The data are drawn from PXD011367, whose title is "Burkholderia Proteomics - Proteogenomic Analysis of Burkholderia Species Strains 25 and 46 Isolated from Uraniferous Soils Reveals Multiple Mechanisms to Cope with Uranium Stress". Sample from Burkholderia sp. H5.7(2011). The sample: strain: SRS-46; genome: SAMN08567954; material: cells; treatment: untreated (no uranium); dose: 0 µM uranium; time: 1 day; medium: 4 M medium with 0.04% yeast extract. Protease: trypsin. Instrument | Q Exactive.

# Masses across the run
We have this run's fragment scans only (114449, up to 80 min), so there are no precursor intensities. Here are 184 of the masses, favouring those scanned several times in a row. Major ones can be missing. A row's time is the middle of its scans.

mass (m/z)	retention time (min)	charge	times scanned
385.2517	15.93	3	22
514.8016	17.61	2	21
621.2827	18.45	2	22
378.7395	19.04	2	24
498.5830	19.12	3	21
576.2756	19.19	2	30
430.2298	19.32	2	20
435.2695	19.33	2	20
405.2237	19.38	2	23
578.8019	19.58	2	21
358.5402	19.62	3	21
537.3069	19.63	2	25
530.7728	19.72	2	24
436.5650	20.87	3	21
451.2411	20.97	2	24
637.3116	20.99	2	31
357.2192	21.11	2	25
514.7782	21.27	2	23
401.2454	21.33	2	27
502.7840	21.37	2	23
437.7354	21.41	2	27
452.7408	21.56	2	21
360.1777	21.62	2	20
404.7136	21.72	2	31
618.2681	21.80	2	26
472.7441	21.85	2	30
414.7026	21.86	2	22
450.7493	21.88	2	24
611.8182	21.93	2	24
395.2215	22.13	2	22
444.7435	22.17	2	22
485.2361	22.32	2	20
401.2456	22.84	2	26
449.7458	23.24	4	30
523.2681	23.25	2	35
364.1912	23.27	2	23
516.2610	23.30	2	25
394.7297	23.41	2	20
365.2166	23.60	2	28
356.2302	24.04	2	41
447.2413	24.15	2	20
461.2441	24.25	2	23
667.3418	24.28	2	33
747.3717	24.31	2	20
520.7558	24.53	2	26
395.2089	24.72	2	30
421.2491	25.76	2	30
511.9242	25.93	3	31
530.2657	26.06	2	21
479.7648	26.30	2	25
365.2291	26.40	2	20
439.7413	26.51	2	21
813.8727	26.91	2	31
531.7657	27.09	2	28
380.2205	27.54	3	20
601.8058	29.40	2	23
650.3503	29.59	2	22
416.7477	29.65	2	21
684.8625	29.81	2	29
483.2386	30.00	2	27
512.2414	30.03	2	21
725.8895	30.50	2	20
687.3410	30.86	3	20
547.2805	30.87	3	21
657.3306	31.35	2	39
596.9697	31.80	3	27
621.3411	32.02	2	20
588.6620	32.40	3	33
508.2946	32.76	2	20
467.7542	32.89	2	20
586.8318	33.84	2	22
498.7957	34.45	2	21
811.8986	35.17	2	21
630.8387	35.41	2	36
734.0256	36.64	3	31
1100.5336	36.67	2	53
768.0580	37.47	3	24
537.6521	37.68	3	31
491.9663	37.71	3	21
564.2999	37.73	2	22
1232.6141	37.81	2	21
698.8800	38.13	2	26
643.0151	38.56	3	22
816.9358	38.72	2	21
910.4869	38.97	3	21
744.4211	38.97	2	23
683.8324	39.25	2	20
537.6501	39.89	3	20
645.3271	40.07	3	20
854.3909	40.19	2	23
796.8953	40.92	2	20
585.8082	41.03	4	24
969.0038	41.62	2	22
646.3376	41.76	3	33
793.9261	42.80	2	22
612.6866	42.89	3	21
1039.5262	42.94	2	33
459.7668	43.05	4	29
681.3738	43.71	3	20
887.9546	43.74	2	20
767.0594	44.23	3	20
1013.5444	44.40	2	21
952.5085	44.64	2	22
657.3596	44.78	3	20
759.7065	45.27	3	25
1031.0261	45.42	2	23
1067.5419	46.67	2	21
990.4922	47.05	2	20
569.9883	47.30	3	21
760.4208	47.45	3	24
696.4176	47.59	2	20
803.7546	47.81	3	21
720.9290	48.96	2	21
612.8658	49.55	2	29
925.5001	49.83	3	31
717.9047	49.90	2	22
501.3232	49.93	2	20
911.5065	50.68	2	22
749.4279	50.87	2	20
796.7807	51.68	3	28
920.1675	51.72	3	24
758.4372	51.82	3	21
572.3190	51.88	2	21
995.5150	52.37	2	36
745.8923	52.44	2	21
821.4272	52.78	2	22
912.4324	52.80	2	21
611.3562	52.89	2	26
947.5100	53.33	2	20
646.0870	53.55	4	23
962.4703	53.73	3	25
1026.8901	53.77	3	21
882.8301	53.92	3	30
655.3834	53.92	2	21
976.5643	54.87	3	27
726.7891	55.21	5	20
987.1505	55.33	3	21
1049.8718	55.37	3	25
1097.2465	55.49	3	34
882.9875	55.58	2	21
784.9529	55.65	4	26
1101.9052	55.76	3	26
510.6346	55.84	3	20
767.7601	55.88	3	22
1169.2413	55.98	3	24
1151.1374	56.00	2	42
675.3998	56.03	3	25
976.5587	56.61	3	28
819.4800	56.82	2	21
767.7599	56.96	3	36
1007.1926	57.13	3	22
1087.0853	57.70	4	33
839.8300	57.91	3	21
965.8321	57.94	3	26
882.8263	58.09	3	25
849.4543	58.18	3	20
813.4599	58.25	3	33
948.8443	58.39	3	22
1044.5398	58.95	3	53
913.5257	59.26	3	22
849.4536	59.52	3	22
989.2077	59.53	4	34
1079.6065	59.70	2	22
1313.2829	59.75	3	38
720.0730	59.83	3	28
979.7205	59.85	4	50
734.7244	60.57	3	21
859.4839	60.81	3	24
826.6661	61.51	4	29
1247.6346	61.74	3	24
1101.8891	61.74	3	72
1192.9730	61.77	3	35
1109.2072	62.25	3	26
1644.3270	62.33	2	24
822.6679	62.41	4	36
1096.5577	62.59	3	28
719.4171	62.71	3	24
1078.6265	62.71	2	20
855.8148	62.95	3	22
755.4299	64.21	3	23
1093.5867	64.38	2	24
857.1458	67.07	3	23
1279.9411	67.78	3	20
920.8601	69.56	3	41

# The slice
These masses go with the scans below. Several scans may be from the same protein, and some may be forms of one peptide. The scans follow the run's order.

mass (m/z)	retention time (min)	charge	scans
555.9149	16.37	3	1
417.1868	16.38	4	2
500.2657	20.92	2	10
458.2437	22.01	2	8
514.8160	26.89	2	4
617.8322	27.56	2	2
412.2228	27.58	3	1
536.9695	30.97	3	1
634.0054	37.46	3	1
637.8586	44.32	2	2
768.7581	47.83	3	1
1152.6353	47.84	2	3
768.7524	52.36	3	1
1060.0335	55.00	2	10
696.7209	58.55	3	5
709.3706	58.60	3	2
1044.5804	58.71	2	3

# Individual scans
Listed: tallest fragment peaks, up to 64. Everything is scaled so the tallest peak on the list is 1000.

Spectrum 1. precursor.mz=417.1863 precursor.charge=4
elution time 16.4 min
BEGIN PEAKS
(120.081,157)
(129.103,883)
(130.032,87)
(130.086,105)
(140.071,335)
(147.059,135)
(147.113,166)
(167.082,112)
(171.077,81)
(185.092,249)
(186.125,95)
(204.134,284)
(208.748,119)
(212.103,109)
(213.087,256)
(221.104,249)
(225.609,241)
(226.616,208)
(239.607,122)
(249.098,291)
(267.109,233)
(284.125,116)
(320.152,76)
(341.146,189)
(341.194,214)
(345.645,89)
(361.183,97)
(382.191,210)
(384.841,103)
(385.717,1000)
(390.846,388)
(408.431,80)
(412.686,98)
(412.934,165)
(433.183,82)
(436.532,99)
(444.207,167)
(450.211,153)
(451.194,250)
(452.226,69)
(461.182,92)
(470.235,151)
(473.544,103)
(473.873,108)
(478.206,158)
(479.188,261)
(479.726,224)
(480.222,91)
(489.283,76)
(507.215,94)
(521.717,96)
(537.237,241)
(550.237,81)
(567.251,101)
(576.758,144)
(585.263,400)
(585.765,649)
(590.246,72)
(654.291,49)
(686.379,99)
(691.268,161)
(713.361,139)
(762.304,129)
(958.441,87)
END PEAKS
Identified fragments: y1 +K at 147.11; y2 +G at 204.13; y3 +H at 341.19; y4 +E at 470.24; y5 +D at 585.26; y6 +K at 713.36; y7 2+ +C(+71.04) at 444.21; y8 +A at 958.44; y8 2+ at 479.73; y8 3+ at 320.15; y9 2+ +D at 537.24; y10 2+ +P at 585.77; y10 3+ at 390.85; y11 2+ +H at 654.29; y11 3+ at 436.53; b13 3+ at 507.22; y1-H2O at 129.10; y1-NH3 at 130.09; y2-H2O at 186.13; y4-H2O at 452.23; y4-H2O 2+ at 226.62; y5-H2O at 567.25; y10-H2O 2+ at 576.76; b2-H2O at 212.10; b2-NH3 at 213.09; b3-H2O at 341.15; b4-H2O at 478.21; b4-NH3 at 479.19; b4-H2O 2+ at 239.61; b6-NH3 at 691.27; b6-H2O 2+ at 345.65; b7-NH3 at 762.30; b10-NH3 2+ at 590.25; p-H2O 4+ at 412.69; p-NH3 4+ at 412.93; internal-EH-H2O at 249.10; internal-EH at 267.11; internal-PDA at 284.13
Putative IDs: {"QTEHPDAC(+71.04)KDEHGK": "90%"}
From: Inosine-5'-monophosphate dehydrogenase (guaB, A0A2S8IY31, Burkholderia cepacia)

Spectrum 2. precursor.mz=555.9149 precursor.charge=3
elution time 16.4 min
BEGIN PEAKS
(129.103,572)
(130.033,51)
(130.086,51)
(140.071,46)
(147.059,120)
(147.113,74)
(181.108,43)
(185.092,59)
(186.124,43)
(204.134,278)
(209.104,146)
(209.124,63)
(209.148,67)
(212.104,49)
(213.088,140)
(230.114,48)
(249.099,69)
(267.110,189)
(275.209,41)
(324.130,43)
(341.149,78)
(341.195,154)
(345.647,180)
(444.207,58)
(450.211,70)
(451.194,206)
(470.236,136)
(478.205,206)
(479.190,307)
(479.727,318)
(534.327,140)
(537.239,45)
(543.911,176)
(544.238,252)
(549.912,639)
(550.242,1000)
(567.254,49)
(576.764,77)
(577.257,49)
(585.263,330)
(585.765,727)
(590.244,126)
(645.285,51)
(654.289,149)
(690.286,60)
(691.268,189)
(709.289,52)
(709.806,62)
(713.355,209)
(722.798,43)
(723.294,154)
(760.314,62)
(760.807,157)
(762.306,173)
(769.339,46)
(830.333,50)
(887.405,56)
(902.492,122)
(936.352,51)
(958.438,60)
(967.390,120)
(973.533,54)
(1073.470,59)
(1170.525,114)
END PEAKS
Same neutral mass as scan 1, in a different charge state and at about the same time. Shared peaks include scan 1's y5, y6, y7 2+, y8, y8 2+, y9 2+, y10 2+ and y11 2+.
Identified fragments: y1 +K at 147.11; y2 +G at 204.13; y3 +H at 341.20; y4 +E at 470.24; y5 +D at 585.26; y6 +K at 713.36; y7 +C(+71.04) at 887.41; y7 2+ at 444.21; y8 +A at 958.44; y8 2+ at 479.73; y9 +D at 1073.47; y9 2+ at 537.24; y10 +P at 1170.53; y10 2+ at 585.77; y11 2+ +H at 654.29; y13 2+ +TE at 769.34; b2 +QT at 230.11; b13 2+ at 760.31; y1-H2O at 129.10; y1-NH3 at 130.09; y2-H2O at 186.12; y5-H2O at 567.25; y10-H2O 2+ at 576.76; y10-NH3 2+ at 577.26; y11-H2O 2+ at 645.29; y12-H2O 2+ at 709.81; b2-H2O at 212.10; b2-NH3 at 213.09; b3-H2O at 341.15; b4-H2O at 478.21; b4-NH3 at 479.19; b6-H2O at 690.29; b6-NH3 at 691.27; b6-H2O 2+ at 345.65; b7-NH3 at 762.31; b8-NH3 at 936.35; b10-NH3 2+ at 590.24; b12-H2O 2+ at 722.80; b12-NH3 2+ at 723.29; p-H2O 3+ at 549.91; p-NH3 3+ at 550.24; internal-EH-H2O at 249.10; internal-EH at 267.11; internal-EHG at 324.13
Putative IDs: {"QTEHPDAC(+71.04)KDEHGK": "90%"}
From: Inosine-5'-monophosphate dehydrogenase (guaB, A0A2S8IY31, Burkholderia cepacia)

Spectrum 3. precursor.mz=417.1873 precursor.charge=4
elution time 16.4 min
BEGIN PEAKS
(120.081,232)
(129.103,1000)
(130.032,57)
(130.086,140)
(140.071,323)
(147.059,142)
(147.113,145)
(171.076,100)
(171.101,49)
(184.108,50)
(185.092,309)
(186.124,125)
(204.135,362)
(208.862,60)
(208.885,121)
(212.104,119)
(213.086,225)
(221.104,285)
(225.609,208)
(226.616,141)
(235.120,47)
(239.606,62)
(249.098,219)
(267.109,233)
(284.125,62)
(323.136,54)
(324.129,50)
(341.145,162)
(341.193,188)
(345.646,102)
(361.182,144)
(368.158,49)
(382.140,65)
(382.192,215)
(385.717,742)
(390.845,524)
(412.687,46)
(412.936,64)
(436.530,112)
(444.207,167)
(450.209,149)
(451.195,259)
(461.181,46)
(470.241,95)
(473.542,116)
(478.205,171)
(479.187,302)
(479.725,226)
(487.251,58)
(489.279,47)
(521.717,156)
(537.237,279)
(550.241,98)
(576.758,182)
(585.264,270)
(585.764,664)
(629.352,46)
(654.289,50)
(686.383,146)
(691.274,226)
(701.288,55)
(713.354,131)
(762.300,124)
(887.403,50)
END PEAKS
Same neutral mass as scan 2, at another charge and at about the same time. Recurring here: scan 2's y5, y6, y7, y7 2+, y8 2+, y9 2+, y10 2+ and y11 2+.
Identified fragments: y1 +K at 147.11; y2 +G at 204.14; y3 +H at 341.19; y3 2+ at 171.10; y4 +E at 470.24; y5 +D at 585.26; y6 +K at 713.35; y7 +C(+71.04) at 887.40; y7 2+ at 444.21; y8 2+ +A at 479.73; y9 2+ +D at 537.24; y10 2+ +P at 585.76; y10 3+ at 390.85; y11 2+ +H at 654.29; y11 3+ at 436.53; y1-H2O at 129.10; y1-NH3 at 130.09; y2-H2O at 186.12; y4-H2O 2+ at 226.62; y10-H2O 2+ at 576.76; b2-H2O at 212.10; b2-NH3 at 213.09; b3-H2O at 341.15; b4-H2O at 478.21; b4-NH3 at 479.19; b4-H2O 2+ at 239.61; b6-NH3 at 691.27; b6-H2O 2+ at 345.65; b7-NH3 at 762.30; p-H2O 4+ at 412.69; p-NH3 4+ at 412.94; internal-HP at 235.12; internal-EH-H2O at 249.10; internal-EH at 267.11; internal-PDA at 284.13; internal-EHG at 324.13; internal-TEH at 368.16; internal-PDAC(+71.04)KD at 701.29
Putative IDs: {"QTEHPDAC(+71.04)KDEHGK": "90%"}
From: Inosine-5'-monophosphate dehydrogenase (guaB, A0A2S8IY31, Burkholderia cepacia)

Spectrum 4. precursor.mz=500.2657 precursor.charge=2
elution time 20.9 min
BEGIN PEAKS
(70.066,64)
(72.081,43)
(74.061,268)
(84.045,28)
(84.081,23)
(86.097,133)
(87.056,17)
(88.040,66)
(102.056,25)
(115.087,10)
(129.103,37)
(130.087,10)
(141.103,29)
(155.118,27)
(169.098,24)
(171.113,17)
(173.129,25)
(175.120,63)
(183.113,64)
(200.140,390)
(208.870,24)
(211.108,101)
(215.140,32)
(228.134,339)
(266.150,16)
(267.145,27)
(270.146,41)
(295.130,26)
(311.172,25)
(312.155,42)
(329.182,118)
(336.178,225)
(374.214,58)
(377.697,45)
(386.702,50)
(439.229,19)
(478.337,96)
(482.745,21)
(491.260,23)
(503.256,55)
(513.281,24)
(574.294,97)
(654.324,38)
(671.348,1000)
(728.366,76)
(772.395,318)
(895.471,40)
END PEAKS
Identified fragments: y1 +R at 175.12; y3 +QA at 374.21; y4 +E at 503.26; y5 +A at 574.29; y6 +P at 671.35; y6 2+ at 336.18; y7 +T at 772.40; y7 2+ at 386.70; b2 +NL at 228.13; b3 +T at 329.18; y6-NH3 at 654.32; y7-H2O 2+ at 377.70; b2-NH3 at 211.11; b3-H2O at 311.17; b3-NH3 at 312.16; a1 at 87.06; a2 at 200.14; p-H2O 2+ at 491.26; internal-PA-CO at 141.10; internal-PA at 169.10; internal-LT at 215.14; internal-TPA at 270.15; imm(P) at 70.07; imm(T) at 74.06; imm(E-H2O) at 84.05; imm(L/I) at 86.10; imm(E) at 102.06
Putative IDs: {"NLTPAEQAR": "99%"}
From: Inosine-5'-monophosphate dehydrogenase (guaB, A0A2S8IY31, Burkholderia cepacia)

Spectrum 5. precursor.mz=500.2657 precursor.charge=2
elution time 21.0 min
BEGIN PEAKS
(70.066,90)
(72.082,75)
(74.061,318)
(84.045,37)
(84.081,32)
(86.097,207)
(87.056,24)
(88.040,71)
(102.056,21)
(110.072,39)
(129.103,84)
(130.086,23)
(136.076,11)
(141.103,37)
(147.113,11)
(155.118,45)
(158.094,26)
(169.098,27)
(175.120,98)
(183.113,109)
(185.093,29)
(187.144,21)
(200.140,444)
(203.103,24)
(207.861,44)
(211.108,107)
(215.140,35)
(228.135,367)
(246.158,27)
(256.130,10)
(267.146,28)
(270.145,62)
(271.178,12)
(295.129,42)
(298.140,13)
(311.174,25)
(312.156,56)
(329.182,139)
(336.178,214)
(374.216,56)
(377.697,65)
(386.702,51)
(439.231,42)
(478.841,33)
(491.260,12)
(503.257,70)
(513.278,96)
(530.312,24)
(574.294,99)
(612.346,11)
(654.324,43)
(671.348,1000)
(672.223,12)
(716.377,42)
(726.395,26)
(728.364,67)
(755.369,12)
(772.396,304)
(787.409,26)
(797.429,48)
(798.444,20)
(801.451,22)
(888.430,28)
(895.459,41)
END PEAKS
Same precursor as scan 4 and at about the same time. Shared peaks include that scan's y1, y3, y4, y5, y6, y6 2+, y7 and y7 2+.
Identified fragments: y1 +R at 175.12; y2 +A at 246.16; y3 +Q at 374.22; y4 +E at 503.26; y5 +A at 574.29; y6 +P at 671.35; y6 2+ at 336.18; y7 +T at 772.40; y7 2+ at 386.70; b2 +NL at 228.14; b3 +T at 329.18; y1-NH3 at 158.09; y6-NH3 at 654.32; y7-NH3 at 755.37; y7-H2O 2+ at 377.70; b2-NH3 at 211.11; b3-H2O at 311.17; b3-NH3 at 312.16; a1 at 87.06; a2 at 200.14; p-H2O 2+ at 491.26; internal-PA-CO at 141.10; internal-PA at 169.10; internal-LT-CO at 187.14; internal-LT at 215.14; internal-TPA at 270.15; internal-PAE at 298.14; imm(P) at 70.07; imm(T) at 74.06; imm(E-H2O) at 84.05; imm(L/I) at 86.10; imm(E) at 102.06
Putative IDs: {"NLTPAEQAR": "99%"}
From: Inosine-5'-monophosphate dehydrogenase (guaB, A0A2S8IY31, Burkholderia cepacia)

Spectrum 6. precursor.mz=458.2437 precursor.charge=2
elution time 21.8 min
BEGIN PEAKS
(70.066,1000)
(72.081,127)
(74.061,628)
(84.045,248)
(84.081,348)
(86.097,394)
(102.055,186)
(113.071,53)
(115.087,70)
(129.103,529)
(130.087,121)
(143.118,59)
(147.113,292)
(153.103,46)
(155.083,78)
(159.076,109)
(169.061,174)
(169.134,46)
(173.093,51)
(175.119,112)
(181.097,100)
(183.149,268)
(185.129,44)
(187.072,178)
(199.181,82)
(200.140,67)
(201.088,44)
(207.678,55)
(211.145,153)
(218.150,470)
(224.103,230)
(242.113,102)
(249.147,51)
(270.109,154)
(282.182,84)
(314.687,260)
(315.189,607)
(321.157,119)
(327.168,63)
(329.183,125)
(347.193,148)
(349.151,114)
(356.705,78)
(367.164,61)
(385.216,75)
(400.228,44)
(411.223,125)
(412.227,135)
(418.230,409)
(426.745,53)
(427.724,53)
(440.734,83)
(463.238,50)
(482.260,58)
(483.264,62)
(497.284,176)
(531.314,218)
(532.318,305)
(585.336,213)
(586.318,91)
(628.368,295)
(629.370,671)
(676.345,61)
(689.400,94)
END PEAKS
Identified fragments: y1 +K at 147.11; y2 +A at 218.15; y3 +E at 347.19; y4 +A at 418.23; y5 +L at 531.31; y6 +P at 628.37; y6 2+ at 314.69; b2 +EG at 187.07; y1-H2O at 129.10; y1-NH3 at 130.09; y2-H2O at 200.14; y3-H2O at 329.18; b2-H2O at 169.06; b3-H2O at 270.11; b4-H2O at 367.16; a1 at 102.06; a2 at 159.08; internal-PLA at 282.18; internal-PLAE at 411.22; internal-PLAEA at 482.26; imm(P) at 70.07; imm(T) at 74.06; imm(E-H2O) at 84.05; imm(K-NH3) at 84.08; imm(L/I) at 86.10
Putative IDs: {"EGTPLAEAK": "99%"}
From: Inosine-5'-monophosphate dehydrogenase (guaB, A0A2S8IY31, Burkholderia cepacia)

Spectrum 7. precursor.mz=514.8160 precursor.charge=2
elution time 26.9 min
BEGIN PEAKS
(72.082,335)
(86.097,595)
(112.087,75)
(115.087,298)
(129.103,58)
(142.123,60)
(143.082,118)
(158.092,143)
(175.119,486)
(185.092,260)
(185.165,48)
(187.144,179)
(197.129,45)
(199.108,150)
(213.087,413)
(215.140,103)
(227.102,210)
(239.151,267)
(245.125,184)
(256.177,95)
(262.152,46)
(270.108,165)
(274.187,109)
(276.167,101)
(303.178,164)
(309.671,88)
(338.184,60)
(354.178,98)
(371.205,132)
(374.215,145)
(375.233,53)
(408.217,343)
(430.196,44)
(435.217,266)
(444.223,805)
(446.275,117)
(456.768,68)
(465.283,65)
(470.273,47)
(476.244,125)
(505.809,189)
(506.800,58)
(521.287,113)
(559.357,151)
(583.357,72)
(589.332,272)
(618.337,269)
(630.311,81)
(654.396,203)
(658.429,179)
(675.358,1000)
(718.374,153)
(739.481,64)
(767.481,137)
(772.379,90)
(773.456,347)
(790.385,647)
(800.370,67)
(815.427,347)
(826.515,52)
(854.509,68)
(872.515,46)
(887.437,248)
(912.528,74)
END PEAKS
Identified fragments: y1 +R at 175.12; y2 +S at 262.15; y3 +L at 375.23; y4 +A at 446.28; y5 +I at 559.36; y6 +V at 658.43; y7 +D at 773.46; y8 2+ +R at 465.28; b2 +VR at 256.18; b3 +D at 371.21; b4 +V at 470.27; b5 +I at 583.36; b6 +A at 654.40; b7 +L at 767.48; b8 +S at 854.51; y1-NH3 at 158.09; y2-NH3 at 245.13; y8-NH3 at 912.53; y8-NH3 2+ at 456.77; b2-NH3 at 239.15; b3-NH3 at 354.18; a7 at 739.48; a8 at 826.52; p-H2O 2+ at 505.81; imm(V) at 72.08; imm(L/I) at 86.10; imm(R-NH3) at 112.09
Putative IDs: {"VRDVIALSR": "99%"}
From: Inosine-5'-monophosphate dehydrogenase (guaB, A0A2S8IY31, Burkholderia cepacia)
Probably mixed in: AAPDGPFAGAR, charge 2, m/z 515.26; its peaks: b2 at 143.08; y3 at 303.18; y4 at 374.22; y5 at 521.29; y6 at 618.34; y7 at 675.36; y8 at 790.39; y9 at 887.44

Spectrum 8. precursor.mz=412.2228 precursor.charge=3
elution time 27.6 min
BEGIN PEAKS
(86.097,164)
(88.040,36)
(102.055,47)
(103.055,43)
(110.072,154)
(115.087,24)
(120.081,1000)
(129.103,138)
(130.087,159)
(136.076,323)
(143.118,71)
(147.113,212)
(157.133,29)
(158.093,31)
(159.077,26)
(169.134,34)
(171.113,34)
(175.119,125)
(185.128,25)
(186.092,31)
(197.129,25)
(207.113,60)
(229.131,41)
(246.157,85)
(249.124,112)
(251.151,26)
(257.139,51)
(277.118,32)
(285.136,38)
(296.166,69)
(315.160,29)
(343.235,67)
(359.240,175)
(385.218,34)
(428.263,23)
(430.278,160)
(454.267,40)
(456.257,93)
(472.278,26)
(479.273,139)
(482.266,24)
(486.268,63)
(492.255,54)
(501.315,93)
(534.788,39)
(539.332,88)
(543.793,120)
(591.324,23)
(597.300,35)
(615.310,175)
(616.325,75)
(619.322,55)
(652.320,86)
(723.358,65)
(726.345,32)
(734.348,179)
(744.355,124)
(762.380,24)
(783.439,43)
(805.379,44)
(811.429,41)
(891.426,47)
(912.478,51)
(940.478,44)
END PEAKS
Identified fragments: y1 +K at 147.11; y3 +PV at 343.24; y4 +E at 472.28; y8 2+ at 479.27; y9 2+ +E at 543.79; b2 +FE at 277.12; b6 at 762.38; b7 +E at 891.43; y1-H2O at 129.10; y1-NH3 at 130.09; y4-H2O at 454.27; y9-H2O 2+ at 534.79; a2 at 249.12; internal-PV-CO at 169.13; internal-PV at 197.13; internal-RLD at 385.22; internal-TRLD at 486.27; imm(L/I) at 86.10; imm(D) at 88.04; imm(E) at 102.06; imm(F) at 120.08
Putative IDs: {"FETRLDEPVK picked at isotope +1": "99%"}
From: Inosine-5'-monophosphate dehydrogenase (guaB, A0A2S8IY31, Burkholderia cepacia)

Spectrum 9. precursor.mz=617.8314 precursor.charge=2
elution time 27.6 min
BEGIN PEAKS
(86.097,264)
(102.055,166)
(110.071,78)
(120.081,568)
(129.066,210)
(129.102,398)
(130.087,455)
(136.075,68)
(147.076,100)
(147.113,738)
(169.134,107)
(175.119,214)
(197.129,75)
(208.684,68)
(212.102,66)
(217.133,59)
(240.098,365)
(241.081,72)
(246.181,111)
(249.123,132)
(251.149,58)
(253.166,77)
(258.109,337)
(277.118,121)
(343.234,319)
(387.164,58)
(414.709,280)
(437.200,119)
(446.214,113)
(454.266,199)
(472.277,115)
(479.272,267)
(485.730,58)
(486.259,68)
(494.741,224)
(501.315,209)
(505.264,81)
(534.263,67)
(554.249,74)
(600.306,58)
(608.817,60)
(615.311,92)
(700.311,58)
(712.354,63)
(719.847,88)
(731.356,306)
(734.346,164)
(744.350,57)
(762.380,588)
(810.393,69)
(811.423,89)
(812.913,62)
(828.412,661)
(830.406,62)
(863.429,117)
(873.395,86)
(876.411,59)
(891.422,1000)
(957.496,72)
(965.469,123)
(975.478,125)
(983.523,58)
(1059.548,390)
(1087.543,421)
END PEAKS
Identified fragments: y1 +K at 147.11; y2 +V at 246.18; y3 +P at 343.23; y4 +E at 472.28; y8 2+ at 479.27; b2 +FE at 277.12; b4 +TR at 534.26; b6 +LD at 762.38; b7 +E at 891.42; b7 2+ at 446.21; b8 2+ +P at 494.74; b9 +V at 1087.54; y1-H2O at 129.10; y1-NH3 at 130.09; y4-H2O at 454.27; b8-H2O 2+ at 485.73; a2 at 249.12; a7 at 863.43; a9 at 1059.55; p-NH3 2+ at 608.82; internal-PV-CO at 169.13; internal-PV at 197.13; imm(L/I) at 86.10; imm(E) at 102.06; imm(F) at 120.08
Putative IDs: {"FETRLDEPVK picked at isotope +1": "99%"}
From: Inosine-5'-monophosphate dehydrogenase (guaB, A0A2S8IY31, Burkholderia cepacia)

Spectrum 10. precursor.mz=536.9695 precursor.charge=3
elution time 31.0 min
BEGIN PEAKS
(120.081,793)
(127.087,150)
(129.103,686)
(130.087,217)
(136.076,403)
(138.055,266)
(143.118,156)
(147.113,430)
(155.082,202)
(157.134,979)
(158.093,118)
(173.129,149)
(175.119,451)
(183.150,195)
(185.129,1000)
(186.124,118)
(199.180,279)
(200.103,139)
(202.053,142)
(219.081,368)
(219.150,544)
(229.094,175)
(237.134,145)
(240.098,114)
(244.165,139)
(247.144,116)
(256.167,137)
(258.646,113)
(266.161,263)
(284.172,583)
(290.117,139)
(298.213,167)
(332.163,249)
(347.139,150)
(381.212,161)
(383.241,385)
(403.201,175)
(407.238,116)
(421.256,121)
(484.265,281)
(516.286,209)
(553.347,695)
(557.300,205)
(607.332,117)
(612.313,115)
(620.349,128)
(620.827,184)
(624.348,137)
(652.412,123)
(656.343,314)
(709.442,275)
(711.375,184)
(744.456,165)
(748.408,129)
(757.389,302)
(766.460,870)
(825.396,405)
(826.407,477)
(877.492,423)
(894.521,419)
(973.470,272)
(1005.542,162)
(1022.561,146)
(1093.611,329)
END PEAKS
Identified fragments: y1 +K at 147.11; y2 +H at 284.17; y3 +V at 383.24; y5 +GI at 553.35; y6 +V at 652.41; y7 +G at 709.44; y8 +G at 766.46; y9 +Q at 894.52; y11 +AQ at 1093.61; y12 2+ +M(+15.99) at 620.83; y13 2+ +A at 656.34; y15 2+ +AI at 748.41; b2 +LA at 185.13; b3 +I at 298.21; b5 +AM(+15.99) at 516.29; y1-H2O at 129.10; y1-NH3 at 130.09; y2-H2O at 266.16; y9-NH3 at 877.49; y10-NH3 at 1005.54; y12-NH3 2+ at 612.31; y13-CH4SO 2+ at 624.35; b8-NH3 at 826.41; a2 at 157.13; internal-AQ at 200.10; internal-AM(+15.99) at 219.08; internal-VH at 237.13; internal-AIA at 256.17; internal-AM(+15.99)A at 290.12; internal-IAM(+15.99) at 332.16; internal-M(+15.99)AQ at 347.14; internal-AIAM(+15.99) at 403.20; internal-GIVH at 407.24
Putative IDs: {"LAIAM(+15.99)AQQGGVGIVHK": "99%"}
From: Inosine-5'-monophosphate dehydrogenase (guaB, A0A2S8IY31, Burkholderia cepacia)

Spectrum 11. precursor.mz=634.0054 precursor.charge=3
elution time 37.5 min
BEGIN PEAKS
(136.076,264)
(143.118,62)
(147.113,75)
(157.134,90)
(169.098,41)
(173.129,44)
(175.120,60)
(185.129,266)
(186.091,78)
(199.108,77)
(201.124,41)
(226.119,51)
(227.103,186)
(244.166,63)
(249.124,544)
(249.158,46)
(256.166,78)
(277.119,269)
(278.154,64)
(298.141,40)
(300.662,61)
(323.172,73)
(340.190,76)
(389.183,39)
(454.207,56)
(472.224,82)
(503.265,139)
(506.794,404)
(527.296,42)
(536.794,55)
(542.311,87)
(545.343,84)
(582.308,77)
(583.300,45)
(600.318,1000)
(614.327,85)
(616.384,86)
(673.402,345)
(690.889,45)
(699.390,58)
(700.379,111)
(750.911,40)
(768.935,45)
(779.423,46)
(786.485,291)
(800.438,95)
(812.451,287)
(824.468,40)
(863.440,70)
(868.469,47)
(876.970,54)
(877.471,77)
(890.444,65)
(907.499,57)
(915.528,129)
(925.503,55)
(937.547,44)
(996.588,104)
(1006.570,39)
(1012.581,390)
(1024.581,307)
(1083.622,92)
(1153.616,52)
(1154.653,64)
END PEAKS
Identified fragments: y1 +K at 147.11; y2 +M at 278.15; y4 +PQ at 503.27; y5 +P at 600.32; y5 2+ at 300.66; y6 +V at 699.39; y7 +T at 800.44; y12 2+ at 690.89; y14 2+ +GV at 768.94; y15 2+ +S at 812.45; y16 2+ +E at 876.97; b2 +FE at 277.12; b8 at 890.44; y3-NH3 at 389.18; a2 at 249.12; internal-GVV at 256.17; internal-PPQ at 323.17; y16 2+ iso1 at 877.47
Putative IDs: {"FESGVVRDPITVPPQMK": "99%"}
From: Inosine-5'-monophosphate dehydrogenase (guaB, A0A2S8IY31, Burkholderia cepacia)

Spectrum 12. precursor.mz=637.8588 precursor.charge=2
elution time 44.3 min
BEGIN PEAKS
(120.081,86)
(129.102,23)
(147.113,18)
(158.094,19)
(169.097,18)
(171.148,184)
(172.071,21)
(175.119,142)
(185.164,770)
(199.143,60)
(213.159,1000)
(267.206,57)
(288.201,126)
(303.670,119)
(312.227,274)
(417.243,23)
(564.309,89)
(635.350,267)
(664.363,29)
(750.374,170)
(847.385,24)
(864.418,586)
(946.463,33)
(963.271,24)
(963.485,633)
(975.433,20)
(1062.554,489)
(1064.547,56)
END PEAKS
Identified fragments: y1 +R at 175.12; y2 +L at 288.20; y3 +E at 417.24; y4 +F at 564.31; y5 +A at 635.35; y6 +D at 750.37; y7 +N at 864.42; y8 +V at 963.49; y9 +V at 1062.55; b2 +VL at 213.16; b3 +V at 312.23; y1-NH3 at 158.09; y7-NH3 at 847.39; y8-NH3 at 946.46; a2 at 185.16; internal-VV-CO at 171.15; internal-VV at 199.14; imm(F) at 120.08
Putative IDs: {"VLVVNDAFELR": "99%"}
From: Inosine-5'-monophosphate dehydrogenase (guaB, A0A2S8IY31, Burkholderia cepacia)

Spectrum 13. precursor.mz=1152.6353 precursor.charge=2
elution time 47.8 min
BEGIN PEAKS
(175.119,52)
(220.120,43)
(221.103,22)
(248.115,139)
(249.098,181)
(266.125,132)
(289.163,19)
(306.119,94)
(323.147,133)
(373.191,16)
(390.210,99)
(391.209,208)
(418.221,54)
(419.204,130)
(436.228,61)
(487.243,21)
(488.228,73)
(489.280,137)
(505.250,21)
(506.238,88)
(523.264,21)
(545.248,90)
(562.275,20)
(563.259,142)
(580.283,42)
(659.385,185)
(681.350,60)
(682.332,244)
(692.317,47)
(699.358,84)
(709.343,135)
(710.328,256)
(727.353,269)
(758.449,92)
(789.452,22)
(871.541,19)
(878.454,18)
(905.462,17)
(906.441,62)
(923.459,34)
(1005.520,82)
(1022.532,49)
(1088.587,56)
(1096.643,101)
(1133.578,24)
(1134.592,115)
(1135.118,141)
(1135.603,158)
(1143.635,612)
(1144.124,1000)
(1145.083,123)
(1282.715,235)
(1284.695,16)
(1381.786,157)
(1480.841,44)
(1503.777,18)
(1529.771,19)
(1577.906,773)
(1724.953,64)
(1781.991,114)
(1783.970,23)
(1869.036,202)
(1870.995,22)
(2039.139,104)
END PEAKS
Identified fragments: y1 +R at 175.12; y2 +N at 289.16; y3 +T at 390.21; y4 +V at 489.28; y6 +GI at 659.39; y7 +V at 758.45; y8 +L at 871.54; y10 +PQ at 1096.64; y12 +EG at 1282.72; y13 +V at 1381.79; y14 +V at 1480.84; y15 +P at 1577.91; y15 2+ at 789.45; y16 +F at 1724.95; y17 +G at 1781.99; y18 +S at 1869.04; y20 +GI at 2039.14; y21 2+ +H at 1088.59; b2 +QH at 266.13; b3 +G at 323.15; b4 +I at 436.23; b5 +S at 523.26; b6 +G at 580.28; b7 +F at 727.35; b9 +PV at 923.46; b10 +V at 1022.53; b2-H2O at 248.12; b2-NH3 at 249.10; b3-NH3 at 306.12; b4-H2O at 418.22; b4-NH3 at 419.20; b5-H2O at 505.25; b5-NH3 at 506.24; b6-H2O at 562.28; b6-NH3 at 563.26; b7-H2O at 709.34; b7-NH3 at 710.33; b9-H2O at 905.46; b9-NH3 at 906.44; b10-NH3 at 1005.52; b11-H2O at 1133.58; b15-NH3 at 1529.77; a7 at 699.36; p-H2O 2+ at 1143.64; p-NH3 2+ at 1144.12
Putative IDs: {"QHGISGFPVVEGPQLVGIVTNR": "99%"}
From: Inosine-5'-monophosphate dehydrogenase (guaB, A0A2S8IY31, Burkholderia cepacia)

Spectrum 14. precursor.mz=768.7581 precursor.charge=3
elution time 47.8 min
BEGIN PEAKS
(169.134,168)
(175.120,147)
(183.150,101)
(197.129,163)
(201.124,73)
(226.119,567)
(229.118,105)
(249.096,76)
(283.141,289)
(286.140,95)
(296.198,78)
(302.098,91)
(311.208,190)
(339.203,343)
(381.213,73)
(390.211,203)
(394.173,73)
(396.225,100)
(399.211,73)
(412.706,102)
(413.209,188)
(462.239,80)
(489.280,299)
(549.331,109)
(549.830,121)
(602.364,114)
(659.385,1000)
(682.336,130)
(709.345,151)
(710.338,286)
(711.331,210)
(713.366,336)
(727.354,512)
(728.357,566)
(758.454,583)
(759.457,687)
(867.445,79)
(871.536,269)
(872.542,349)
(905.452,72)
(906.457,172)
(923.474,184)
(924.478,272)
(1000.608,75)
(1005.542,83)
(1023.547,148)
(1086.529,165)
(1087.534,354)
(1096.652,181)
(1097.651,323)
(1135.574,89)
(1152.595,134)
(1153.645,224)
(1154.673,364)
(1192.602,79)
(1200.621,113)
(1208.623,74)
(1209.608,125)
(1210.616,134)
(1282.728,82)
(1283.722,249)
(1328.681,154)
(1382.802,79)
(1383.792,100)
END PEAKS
Same neutral mass as scan 13, in a different charge state and at about the same time. Recurring here: that scan's b9, y1, y3, y4, y6, y7, y8 and y10.
Identified fragments: y1 +R at 175.12; y3 +TN at 390.21; y4 +V at 489.28; y5 +I at 602.36; y6 +G at 659.39; y7 +V at 758.45; y8 +L at 871.54; y10 +PQ at 1096.65; b7 at 727.35; b8 2+ +P at 412.71; b9 +V at 923.47; b9 2+ at 462.24; b2-NH3 at 249.10; b7-H2O at 709.35; b9-NH3 at 906.46; internal-GPQ at 283.14; internal-VEG at 286.14; internal-PVV at 296.20; internal-PQL at 339.20; internal-GPQL at 396.23
Putative IDs: {"QHGISGFPVVEGPQLVGIVTNR": "99%"}
From: Inosine-5'-monophosphate dehydrogenase (guaB, A0A2S8IY31, Burkholderia cepacia)

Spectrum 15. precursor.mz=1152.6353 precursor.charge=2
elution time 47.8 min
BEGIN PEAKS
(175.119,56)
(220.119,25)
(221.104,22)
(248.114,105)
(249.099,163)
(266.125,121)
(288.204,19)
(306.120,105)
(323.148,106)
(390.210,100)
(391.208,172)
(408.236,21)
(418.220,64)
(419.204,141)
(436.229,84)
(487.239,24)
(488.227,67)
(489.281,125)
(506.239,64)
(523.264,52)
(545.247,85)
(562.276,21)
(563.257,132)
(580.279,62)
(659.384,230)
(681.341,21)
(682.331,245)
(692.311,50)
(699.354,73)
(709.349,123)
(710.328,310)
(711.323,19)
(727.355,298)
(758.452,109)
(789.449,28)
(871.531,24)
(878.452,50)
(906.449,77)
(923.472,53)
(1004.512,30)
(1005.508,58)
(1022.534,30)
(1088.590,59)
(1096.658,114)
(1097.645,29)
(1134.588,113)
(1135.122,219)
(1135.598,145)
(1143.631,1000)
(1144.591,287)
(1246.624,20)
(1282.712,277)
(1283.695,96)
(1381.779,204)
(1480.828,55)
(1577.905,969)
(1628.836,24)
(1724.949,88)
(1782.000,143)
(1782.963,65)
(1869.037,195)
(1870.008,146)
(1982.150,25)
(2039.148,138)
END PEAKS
Same precursor as scan 13 and at about the same time. Shared peaks include that scan's y14, y15, y15 2+, y16, y17, y18, y20 and y21 2+.
Identified fragments: y1 +R at 175.12; y3 +TN at 390.21; y4 +V at 489.28; y6 +GI at 659.38; y7 +V at 758.45; y8 +L at 871.53; y10 +PQ at 1096.66; y12 +EG at 1282.71; y13 +V at 1381.78; y14 +V at 1480.83; y15 +P at 1577.91; y15 2+ at 789.45; y16 +F at 1724.95; y17 +G at 1782.00; y18 +S at 1869.04; y20 +GI at 2039.15; y21 2+ +H at 1088.59; b2 +QH at 266.13; b3 +G at 323.15; b4 +I at 436.23; b5 +S at 523.26; b6 +G at 580.28; b7 +F at 727.36; b9 +PV at 923.47; b10 +V at 1022.53; b2-H2O at 248.11; b2-NH3 at 249.10; b3-NH3 at 306.12; b4-H2O at 418.22; b4-NH3 at 419.20; b5-NH3 at 506.24; b6-H2O at 562.28; b6-NH3 at 563.26; b7-H2O at 709.35; b7-NH3 at 710.33; b9-NH3 at 906.45; b10-H2O at 1004.51; b10-NH3 at 1005.51; b16-NH3 at 1628.84; a4 at 408.24; a7 at 699.35; p-H2O 2+ at 1143.63
Putative IDs: {"QHGISGFPVVEGPQLVGIVTNR": "99%"}
From: Inosine-5'-monophosphate dehydrogenase (guaB, A0A2S8IY31, Burkholderia cepacia)

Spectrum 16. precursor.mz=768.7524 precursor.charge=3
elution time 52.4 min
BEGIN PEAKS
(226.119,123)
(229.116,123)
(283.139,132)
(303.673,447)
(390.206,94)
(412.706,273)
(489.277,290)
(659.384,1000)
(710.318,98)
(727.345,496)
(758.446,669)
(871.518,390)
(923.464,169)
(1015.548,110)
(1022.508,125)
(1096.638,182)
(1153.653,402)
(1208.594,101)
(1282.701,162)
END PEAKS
Same precursor as scan 14, but 5 min later. Shared peaks include scan 14's b8 2+, b9, y3, y4, y6, y7, y8 and y10.
Identified fragments: y3 +TNR at 390.21; y4 +V at 489.28; y6 +GI at 659.38; y7 +V at 758.45; y8 +L at 871.52; y10 +PQ at 1096.64; y11 +G at 1153.65; y12 +E at 1282.70; b7 at 727.35; b8 2+ +P at 412.71; b9 +V at 923.46; b12 +VEG at 1208.59; b7-NH3 at 710.32; internal-PQ at 226.12; internal-VE at 229.12; internal-GPQ at 283.14
Putative IDs: {"QHGISGFPVVEGPQLVGIVTNR": "90%"}
From: Inosine-5'-monophosphate dehydrogenase (guaB, A0A2S8IY31, Burkholderia cepacia)

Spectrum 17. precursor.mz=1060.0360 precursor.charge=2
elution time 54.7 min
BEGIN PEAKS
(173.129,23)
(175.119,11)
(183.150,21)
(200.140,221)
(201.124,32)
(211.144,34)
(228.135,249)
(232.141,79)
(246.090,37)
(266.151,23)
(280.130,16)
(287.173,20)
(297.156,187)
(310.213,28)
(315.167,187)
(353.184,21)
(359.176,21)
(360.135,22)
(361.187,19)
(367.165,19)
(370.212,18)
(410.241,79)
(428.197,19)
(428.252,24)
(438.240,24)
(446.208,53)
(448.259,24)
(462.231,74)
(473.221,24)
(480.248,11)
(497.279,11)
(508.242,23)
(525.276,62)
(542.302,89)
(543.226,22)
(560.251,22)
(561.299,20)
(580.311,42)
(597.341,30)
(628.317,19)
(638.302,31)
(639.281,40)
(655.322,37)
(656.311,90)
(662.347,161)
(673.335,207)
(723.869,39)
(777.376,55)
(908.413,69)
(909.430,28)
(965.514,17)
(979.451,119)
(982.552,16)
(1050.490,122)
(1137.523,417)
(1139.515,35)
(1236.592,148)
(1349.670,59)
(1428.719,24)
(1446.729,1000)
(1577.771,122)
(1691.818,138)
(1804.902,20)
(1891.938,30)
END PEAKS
Identified fragments: y1 +R at 175.12; y2 +G at 232.14; y3 +E at 361.19; y4 +T at 462.23; y5 +V at 561.30; y6 +T at 662.35; y7 +D at 777.38; y8 +M at 908.41; y9 +A at 979.45; y10 +A at 1050.49; y11 +S at 1137.52; y12 +V at 1236.59; y13 +L at 1349.67; y14 +P at 1446.73; y14 2+ at 723.87; y15 +M at 1577.77; y16 +N at 1691.82; y17 +L at 1804.90; y18 +S at 1891.94; b2 +NI at 228.14; b3 +S at 315.17; b4 +L at 428.25; b6 +NM at 673.34; b9 +PLV at 982.55; y14-H2O at 1428.72; b3-H2O at 297.16; b4-H2O at 410.24; b6-H2O at 655.32; b6-NH3 at 656.31; b9-NH3 at 965.51; a2 at 200.14; a3 at 287.17; internal-IS-CO at 173.13; internal-PL-CO at 183.15; internal-IS at 201.12; internal-PL at 211.14; internal-NM at 246.09; internal-PLV at 310.21; internal-LNM at 359.18; internal-SLNM at 446.21
Putative IDs: {"NISLNMPLVSAAMDTVTEGR": "99%"}
From: Inosine-5'-monophosphate dehydrogenase (guaB, A0A2S8IY31, Burkholderia cepacia)

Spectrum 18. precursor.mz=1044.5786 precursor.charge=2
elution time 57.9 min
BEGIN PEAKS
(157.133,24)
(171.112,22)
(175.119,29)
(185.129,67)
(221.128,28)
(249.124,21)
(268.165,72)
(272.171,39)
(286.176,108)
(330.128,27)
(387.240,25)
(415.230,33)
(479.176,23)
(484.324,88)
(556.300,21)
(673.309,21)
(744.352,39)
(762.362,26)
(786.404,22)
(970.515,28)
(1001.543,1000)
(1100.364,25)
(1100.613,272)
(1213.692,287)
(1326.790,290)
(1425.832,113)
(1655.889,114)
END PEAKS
Identified fragments: y1 +R at 175.12; y2 +P at 272.17; y4 +VL at 484.32; y9 at 1001.54; y10 +V at 1100.61; y11 +L at 1213.69; y12 +L at 1326.79; y13 +V at 1425.83; y15 +DD at 1655.89; b2 +AL at 185.13; b3 +T at 286.18; b7 at 762.36; b3-H2O at 268.17; b4-H2O at 415.23; b7-H2O at 744.35; b9-H2O at 970.52; a2 at 157.13; internal-TF-CO at 221.13; internal-TF at 249.12; internal-DDV at 330.13; internal-TFDD at 479.18
Putative IDs: {"ALTFDDVLLVPAFSDVLPR": "99%"}
From: Inosine-5'-monophosphate dehydrogenase (guaB, A0A2S8IY31, Burkholderia cepacia)

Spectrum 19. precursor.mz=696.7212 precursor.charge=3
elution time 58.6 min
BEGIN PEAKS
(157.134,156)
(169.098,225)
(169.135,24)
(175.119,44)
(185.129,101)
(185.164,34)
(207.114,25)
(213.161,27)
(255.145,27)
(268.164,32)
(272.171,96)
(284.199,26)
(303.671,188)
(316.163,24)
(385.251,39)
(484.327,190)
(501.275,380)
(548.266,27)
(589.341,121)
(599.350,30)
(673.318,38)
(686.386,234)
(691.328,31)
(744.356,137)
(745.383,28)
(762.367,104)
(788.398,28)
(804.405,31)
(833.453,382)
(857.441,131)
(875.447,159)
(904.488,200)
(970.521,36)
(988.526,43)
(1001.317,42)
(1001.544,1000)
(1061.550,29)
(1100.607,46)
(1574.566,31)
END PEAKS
Same neutral mass as scan 18, at another charge. Shared peaks include that scan's b2, b7, y1, y2, y4, y9 and y10.
Identified fragments: y1 +R at 175.12; y2 +P at 272.17; y3 +L at 385.25; y4 +V at 484.33; y5 +D at 599.35; y6 +S at 686.39; y7 +F at 833.45; y8 +A at 904.49; y9 +P at 1001.54; y9 2+ at 501.28; y10 +V at 1100.61; b2 +AL at 185.13; b5 +TFD at 548.27; b7 +DV at 762.37; b8 +L at 875.45; b9 +L at 988.53; y2-NH3 at 255.15; b3-H2O at 268.16; b7-H2O at 744.36; b8-H2O at 857.44; b9-H2O at 970.52; a2 at 157.13; internal-PA at 169.10; internal-VL-CO at 185.16; internal-VL at 213.16; internal-PAF at 316.16
Putative IDs: {"ALTFDDVLLVPAFSDVLPR": "99%"}
From: Inosine-5'-monophosphate dehydrogenase (guaB, A0A2S8IY31, Burkholderia cepacia)

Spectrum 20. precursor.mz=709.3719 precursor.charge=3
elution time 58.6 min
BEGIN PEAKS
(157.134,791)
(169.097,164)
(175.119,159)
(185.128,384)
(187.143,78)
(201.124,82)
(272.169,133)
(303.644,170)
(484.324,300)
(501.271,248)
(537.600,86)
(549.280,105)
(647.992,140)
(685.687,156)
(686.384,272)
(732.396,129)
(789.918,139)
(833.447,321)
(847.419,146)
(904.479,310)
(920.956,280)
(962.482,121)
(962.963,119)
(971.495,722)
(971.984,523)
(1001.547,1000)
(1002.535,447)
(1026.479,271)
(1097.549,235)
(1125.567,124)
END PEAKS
Compared with scan 18, the neutral mass is about 37.95 Da heavier. Shared peaks include scan 18's b2, y1, y2, y4 and y9.
Identified fragments: y1 +R at 175.12; y2 +P at 272.17; y4 +VL at 484.32; y6 +SD at 686.38; y7 +F at 833.45; y8 +A at 904.48; y9 +P at 1001.55; y9 2+ at 501.27; y14 2+ at 789.92; y15 2+ +D at 847.42; y16 2+ +F at 920.96; y17 2+ +T at 971.50; y17 3+ at 647.99; y18 3+ +L at 685.69; b2 +AL at 185.13; b9 at 1026.48; b10 +V at 1125.57; y17-H2O 2+ at 962.48; y17-NH3 2+ at 962.96; a2 at 157.13; internal-PA at 169.10
Putative IDs: {"ALTFDDVLLVPAFSDVLPR with a potassium ion in place of a proton (+37.956 Da); the site is not settled": "90%"}
From: Inosine-5'-monophosphate dehydrogenase (guaB, A0A2S8IY31, Burkholderia cepacia)

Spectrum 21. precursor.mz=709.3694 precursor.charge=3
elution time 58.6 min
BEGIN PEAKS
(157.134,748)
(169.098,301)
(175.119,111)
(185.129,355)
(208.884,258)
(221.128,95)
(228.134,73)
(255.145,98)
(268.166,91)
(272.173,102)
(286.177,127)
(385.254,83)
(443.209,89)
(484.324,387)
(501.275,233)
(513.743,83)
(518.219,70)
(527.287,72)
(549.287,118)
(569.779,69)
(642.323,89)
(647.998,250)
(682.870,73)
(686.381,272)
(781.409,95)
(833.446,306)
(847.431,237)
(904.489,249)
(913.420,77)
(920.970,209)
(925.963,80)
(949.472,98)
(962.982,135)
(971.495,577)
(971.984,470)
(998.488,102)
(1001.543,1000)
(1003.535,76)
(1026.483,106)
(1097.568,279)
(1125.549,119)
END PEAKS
Same precursor as scan 20 and at about the same time. A modification may sit on another residue here, which would move the fragments between the two sites. The peaks in common include that scan's y7, y8, y9, y9 2+, y15 2+, y16 2+, y17 2+ and y17 3+.
Identified fragments: y1 +R at 175.12; y2 +P at 272.17; y3 +L at 385.25; y4 +V at 484.32; y6 +SD at 686.38; y7 +F at 833.45; y8 +A at 904.49; y9 +P at 1001.54; y9 2+ at 501.28; y15 2+ at 847.43; y16 2+ +F at 920.97; y17 2+ +T at 971.50; y17 3+ at 648.00; b2 +AL at 185.13; b3 +T at 286.18; b8 at 913.42; b9 +L at 1026.48; b10 +V at 1125.55; y2-NH3 at 255.15; y17-NH3 2+ at 962.98; b3-H2O at 268.17; a2 at 157.13; a10 at 1097.57; internal-PA at 169.10
Putative IDs: {"ALTFDDVLLVPAFSDVLPR with a potassium ion in place of a proton (+37.956 Da) (unlocalised)": "90%"}
From: Inosine-5'-monophosphate dehydrogenase (guaB, A0A2S8IY31, Burkholderia cepacia)

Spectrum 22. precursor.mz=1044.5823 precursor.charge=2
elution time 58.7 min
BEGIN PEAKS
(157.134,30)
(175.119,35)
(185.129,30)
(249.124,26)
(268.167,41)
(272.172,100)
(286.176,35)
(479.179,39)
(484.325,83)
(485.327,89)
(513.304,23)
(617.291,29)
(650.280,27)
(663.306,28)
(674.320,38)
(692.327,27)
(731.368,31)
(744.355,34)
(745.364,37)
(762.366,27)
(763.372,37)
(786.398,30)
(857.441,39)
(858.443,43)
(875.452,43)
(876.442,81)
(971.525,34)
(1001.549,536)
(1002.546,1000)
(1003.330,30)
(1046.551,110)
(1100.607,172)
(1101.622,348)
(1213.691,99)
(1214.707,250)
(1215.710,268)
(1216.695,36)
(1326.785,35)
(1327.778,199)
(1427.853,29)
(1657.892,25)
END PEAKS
The same precursor as scan 18. The peaks in common include scan 18's b7, y1, y2, y4, y9, y10, y11 and y12.
Identified fragments: y1 +R at 175.12; y2 +P at 272.17; y4 +VL at 484.33; y9 at 1001.55; y10 +V at 1100.61; y11 +L at 1213.69; y12 +L at 1326.79; b2 +AL at 185.13; b3 +T at 286.18; b6 +FDD at 663.31; b7 +V at 762.37; b8 +L at 875.45; b3-H2O at 268.17; b7-H2O at 744.36; b8-H2O at 857.44; a2 at 157.13; internal-TFDD at 479.18; internal-PAFSDV at 617.29; b8-H2O iso1 at 858.44
Putative IDs: {"ALTFDDVLLVPAFSDVLPR": "99%"}
From: Inosine-5'-monophosphate dehydrogenase (guaB, A0A2S8IY31, Burkholderia cepacia)

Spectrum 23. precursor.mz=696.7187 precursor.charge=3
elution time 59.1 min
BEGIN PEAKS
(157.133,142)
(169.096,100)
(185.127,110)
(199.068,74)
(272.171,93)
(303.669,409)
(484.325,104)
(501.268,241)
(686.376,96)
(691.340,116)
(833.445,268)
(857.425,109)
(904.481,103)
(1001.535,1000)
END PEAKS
Same precursor as scan 19. The peaks in common include scan 19's b2, y2, y4, y6, y7, y8, y9 and y9 2+.
Identified fragments: y2 +PR at 272.17; y4 +VL at 484.33; y6 +SD at 686.38; y7 +F at 833.45; y8 +A at 904.48; y9 +P at 1001.54; y9 2+ at 501.27; b2 +AL at 185.13; b8-H2O at 857.43; a2 at 157.13; internal-PA at 169.10
Putative IDs: {"ALTFDDVLLVPAFSDVLPR": "90%"}
From: Inosine-5'-monophosphate dehydrogenase (guaB, A0A2S8IY31, Burkholderia cepacia)

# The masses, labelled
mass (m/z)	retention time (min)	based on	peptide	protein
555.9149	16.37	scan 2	QTEHPDAC(+71.04)KDEHGK	guaB
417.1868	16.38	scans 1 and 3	QTEHPDAC(+71.04)KDEHGK	guaB
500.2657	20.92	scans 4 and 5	NLTPAEQAR	guaB
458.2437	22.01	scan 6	EGTPLAEAK	guaB
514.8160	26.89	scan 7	VRDVIALSR	guaB
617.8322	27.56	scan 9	FETRLDEPVK picked at isotope +1	guaB
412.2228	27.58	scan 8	FETRLDEPVK picked at isotope +1	guaB
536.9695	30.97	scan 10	LAIAM(+15.99)AQQGGVGIVHK	guaB
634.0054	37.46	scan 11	FESGVVRDPITVPPQMK	guaB
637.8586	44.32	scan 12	VLVVNDAFELR	guaB
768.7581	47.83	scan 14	QHGISGFPVVEGPQLVGIVTNR	guaB
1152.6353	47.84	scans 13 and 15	QHGISGFPVVEGPQLVGIVTNR	guaB
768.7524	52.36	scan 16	QHGISGFPVVEGPQLVGIVTNR	guaB
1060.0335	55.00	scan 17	NISLNMPLVSAAMDTVTEGR	guaB
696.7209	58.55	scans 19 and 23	ALTFDDVLLVPAFSDVLPR	guaB
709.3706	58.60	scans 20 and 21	ALTFDDVLLVPAFSDVLPR + a potassium ion in place of a proton (+37.956 Da) (site open)	guaB
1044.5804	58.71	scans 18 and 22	ALTFDDVLLVPAFSDVLPR	guaB

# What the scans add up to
- Scans 1, 2, 3, 4, 5, 6, 7, 8, 9, 10, 11, 12, 13, 14, 15, 16, 17, 18, 19, 20, 21, 22 and 23: 11 peptides of Inosine-5'-monophosphate dehydrogenase (guaB, A0A2S8IY31, Burkholderia cepacia). These scans cover residues 7-25, 36-80, 88-135, 139-148, 162-170, 181-191 and 202-215 of its 486 residues.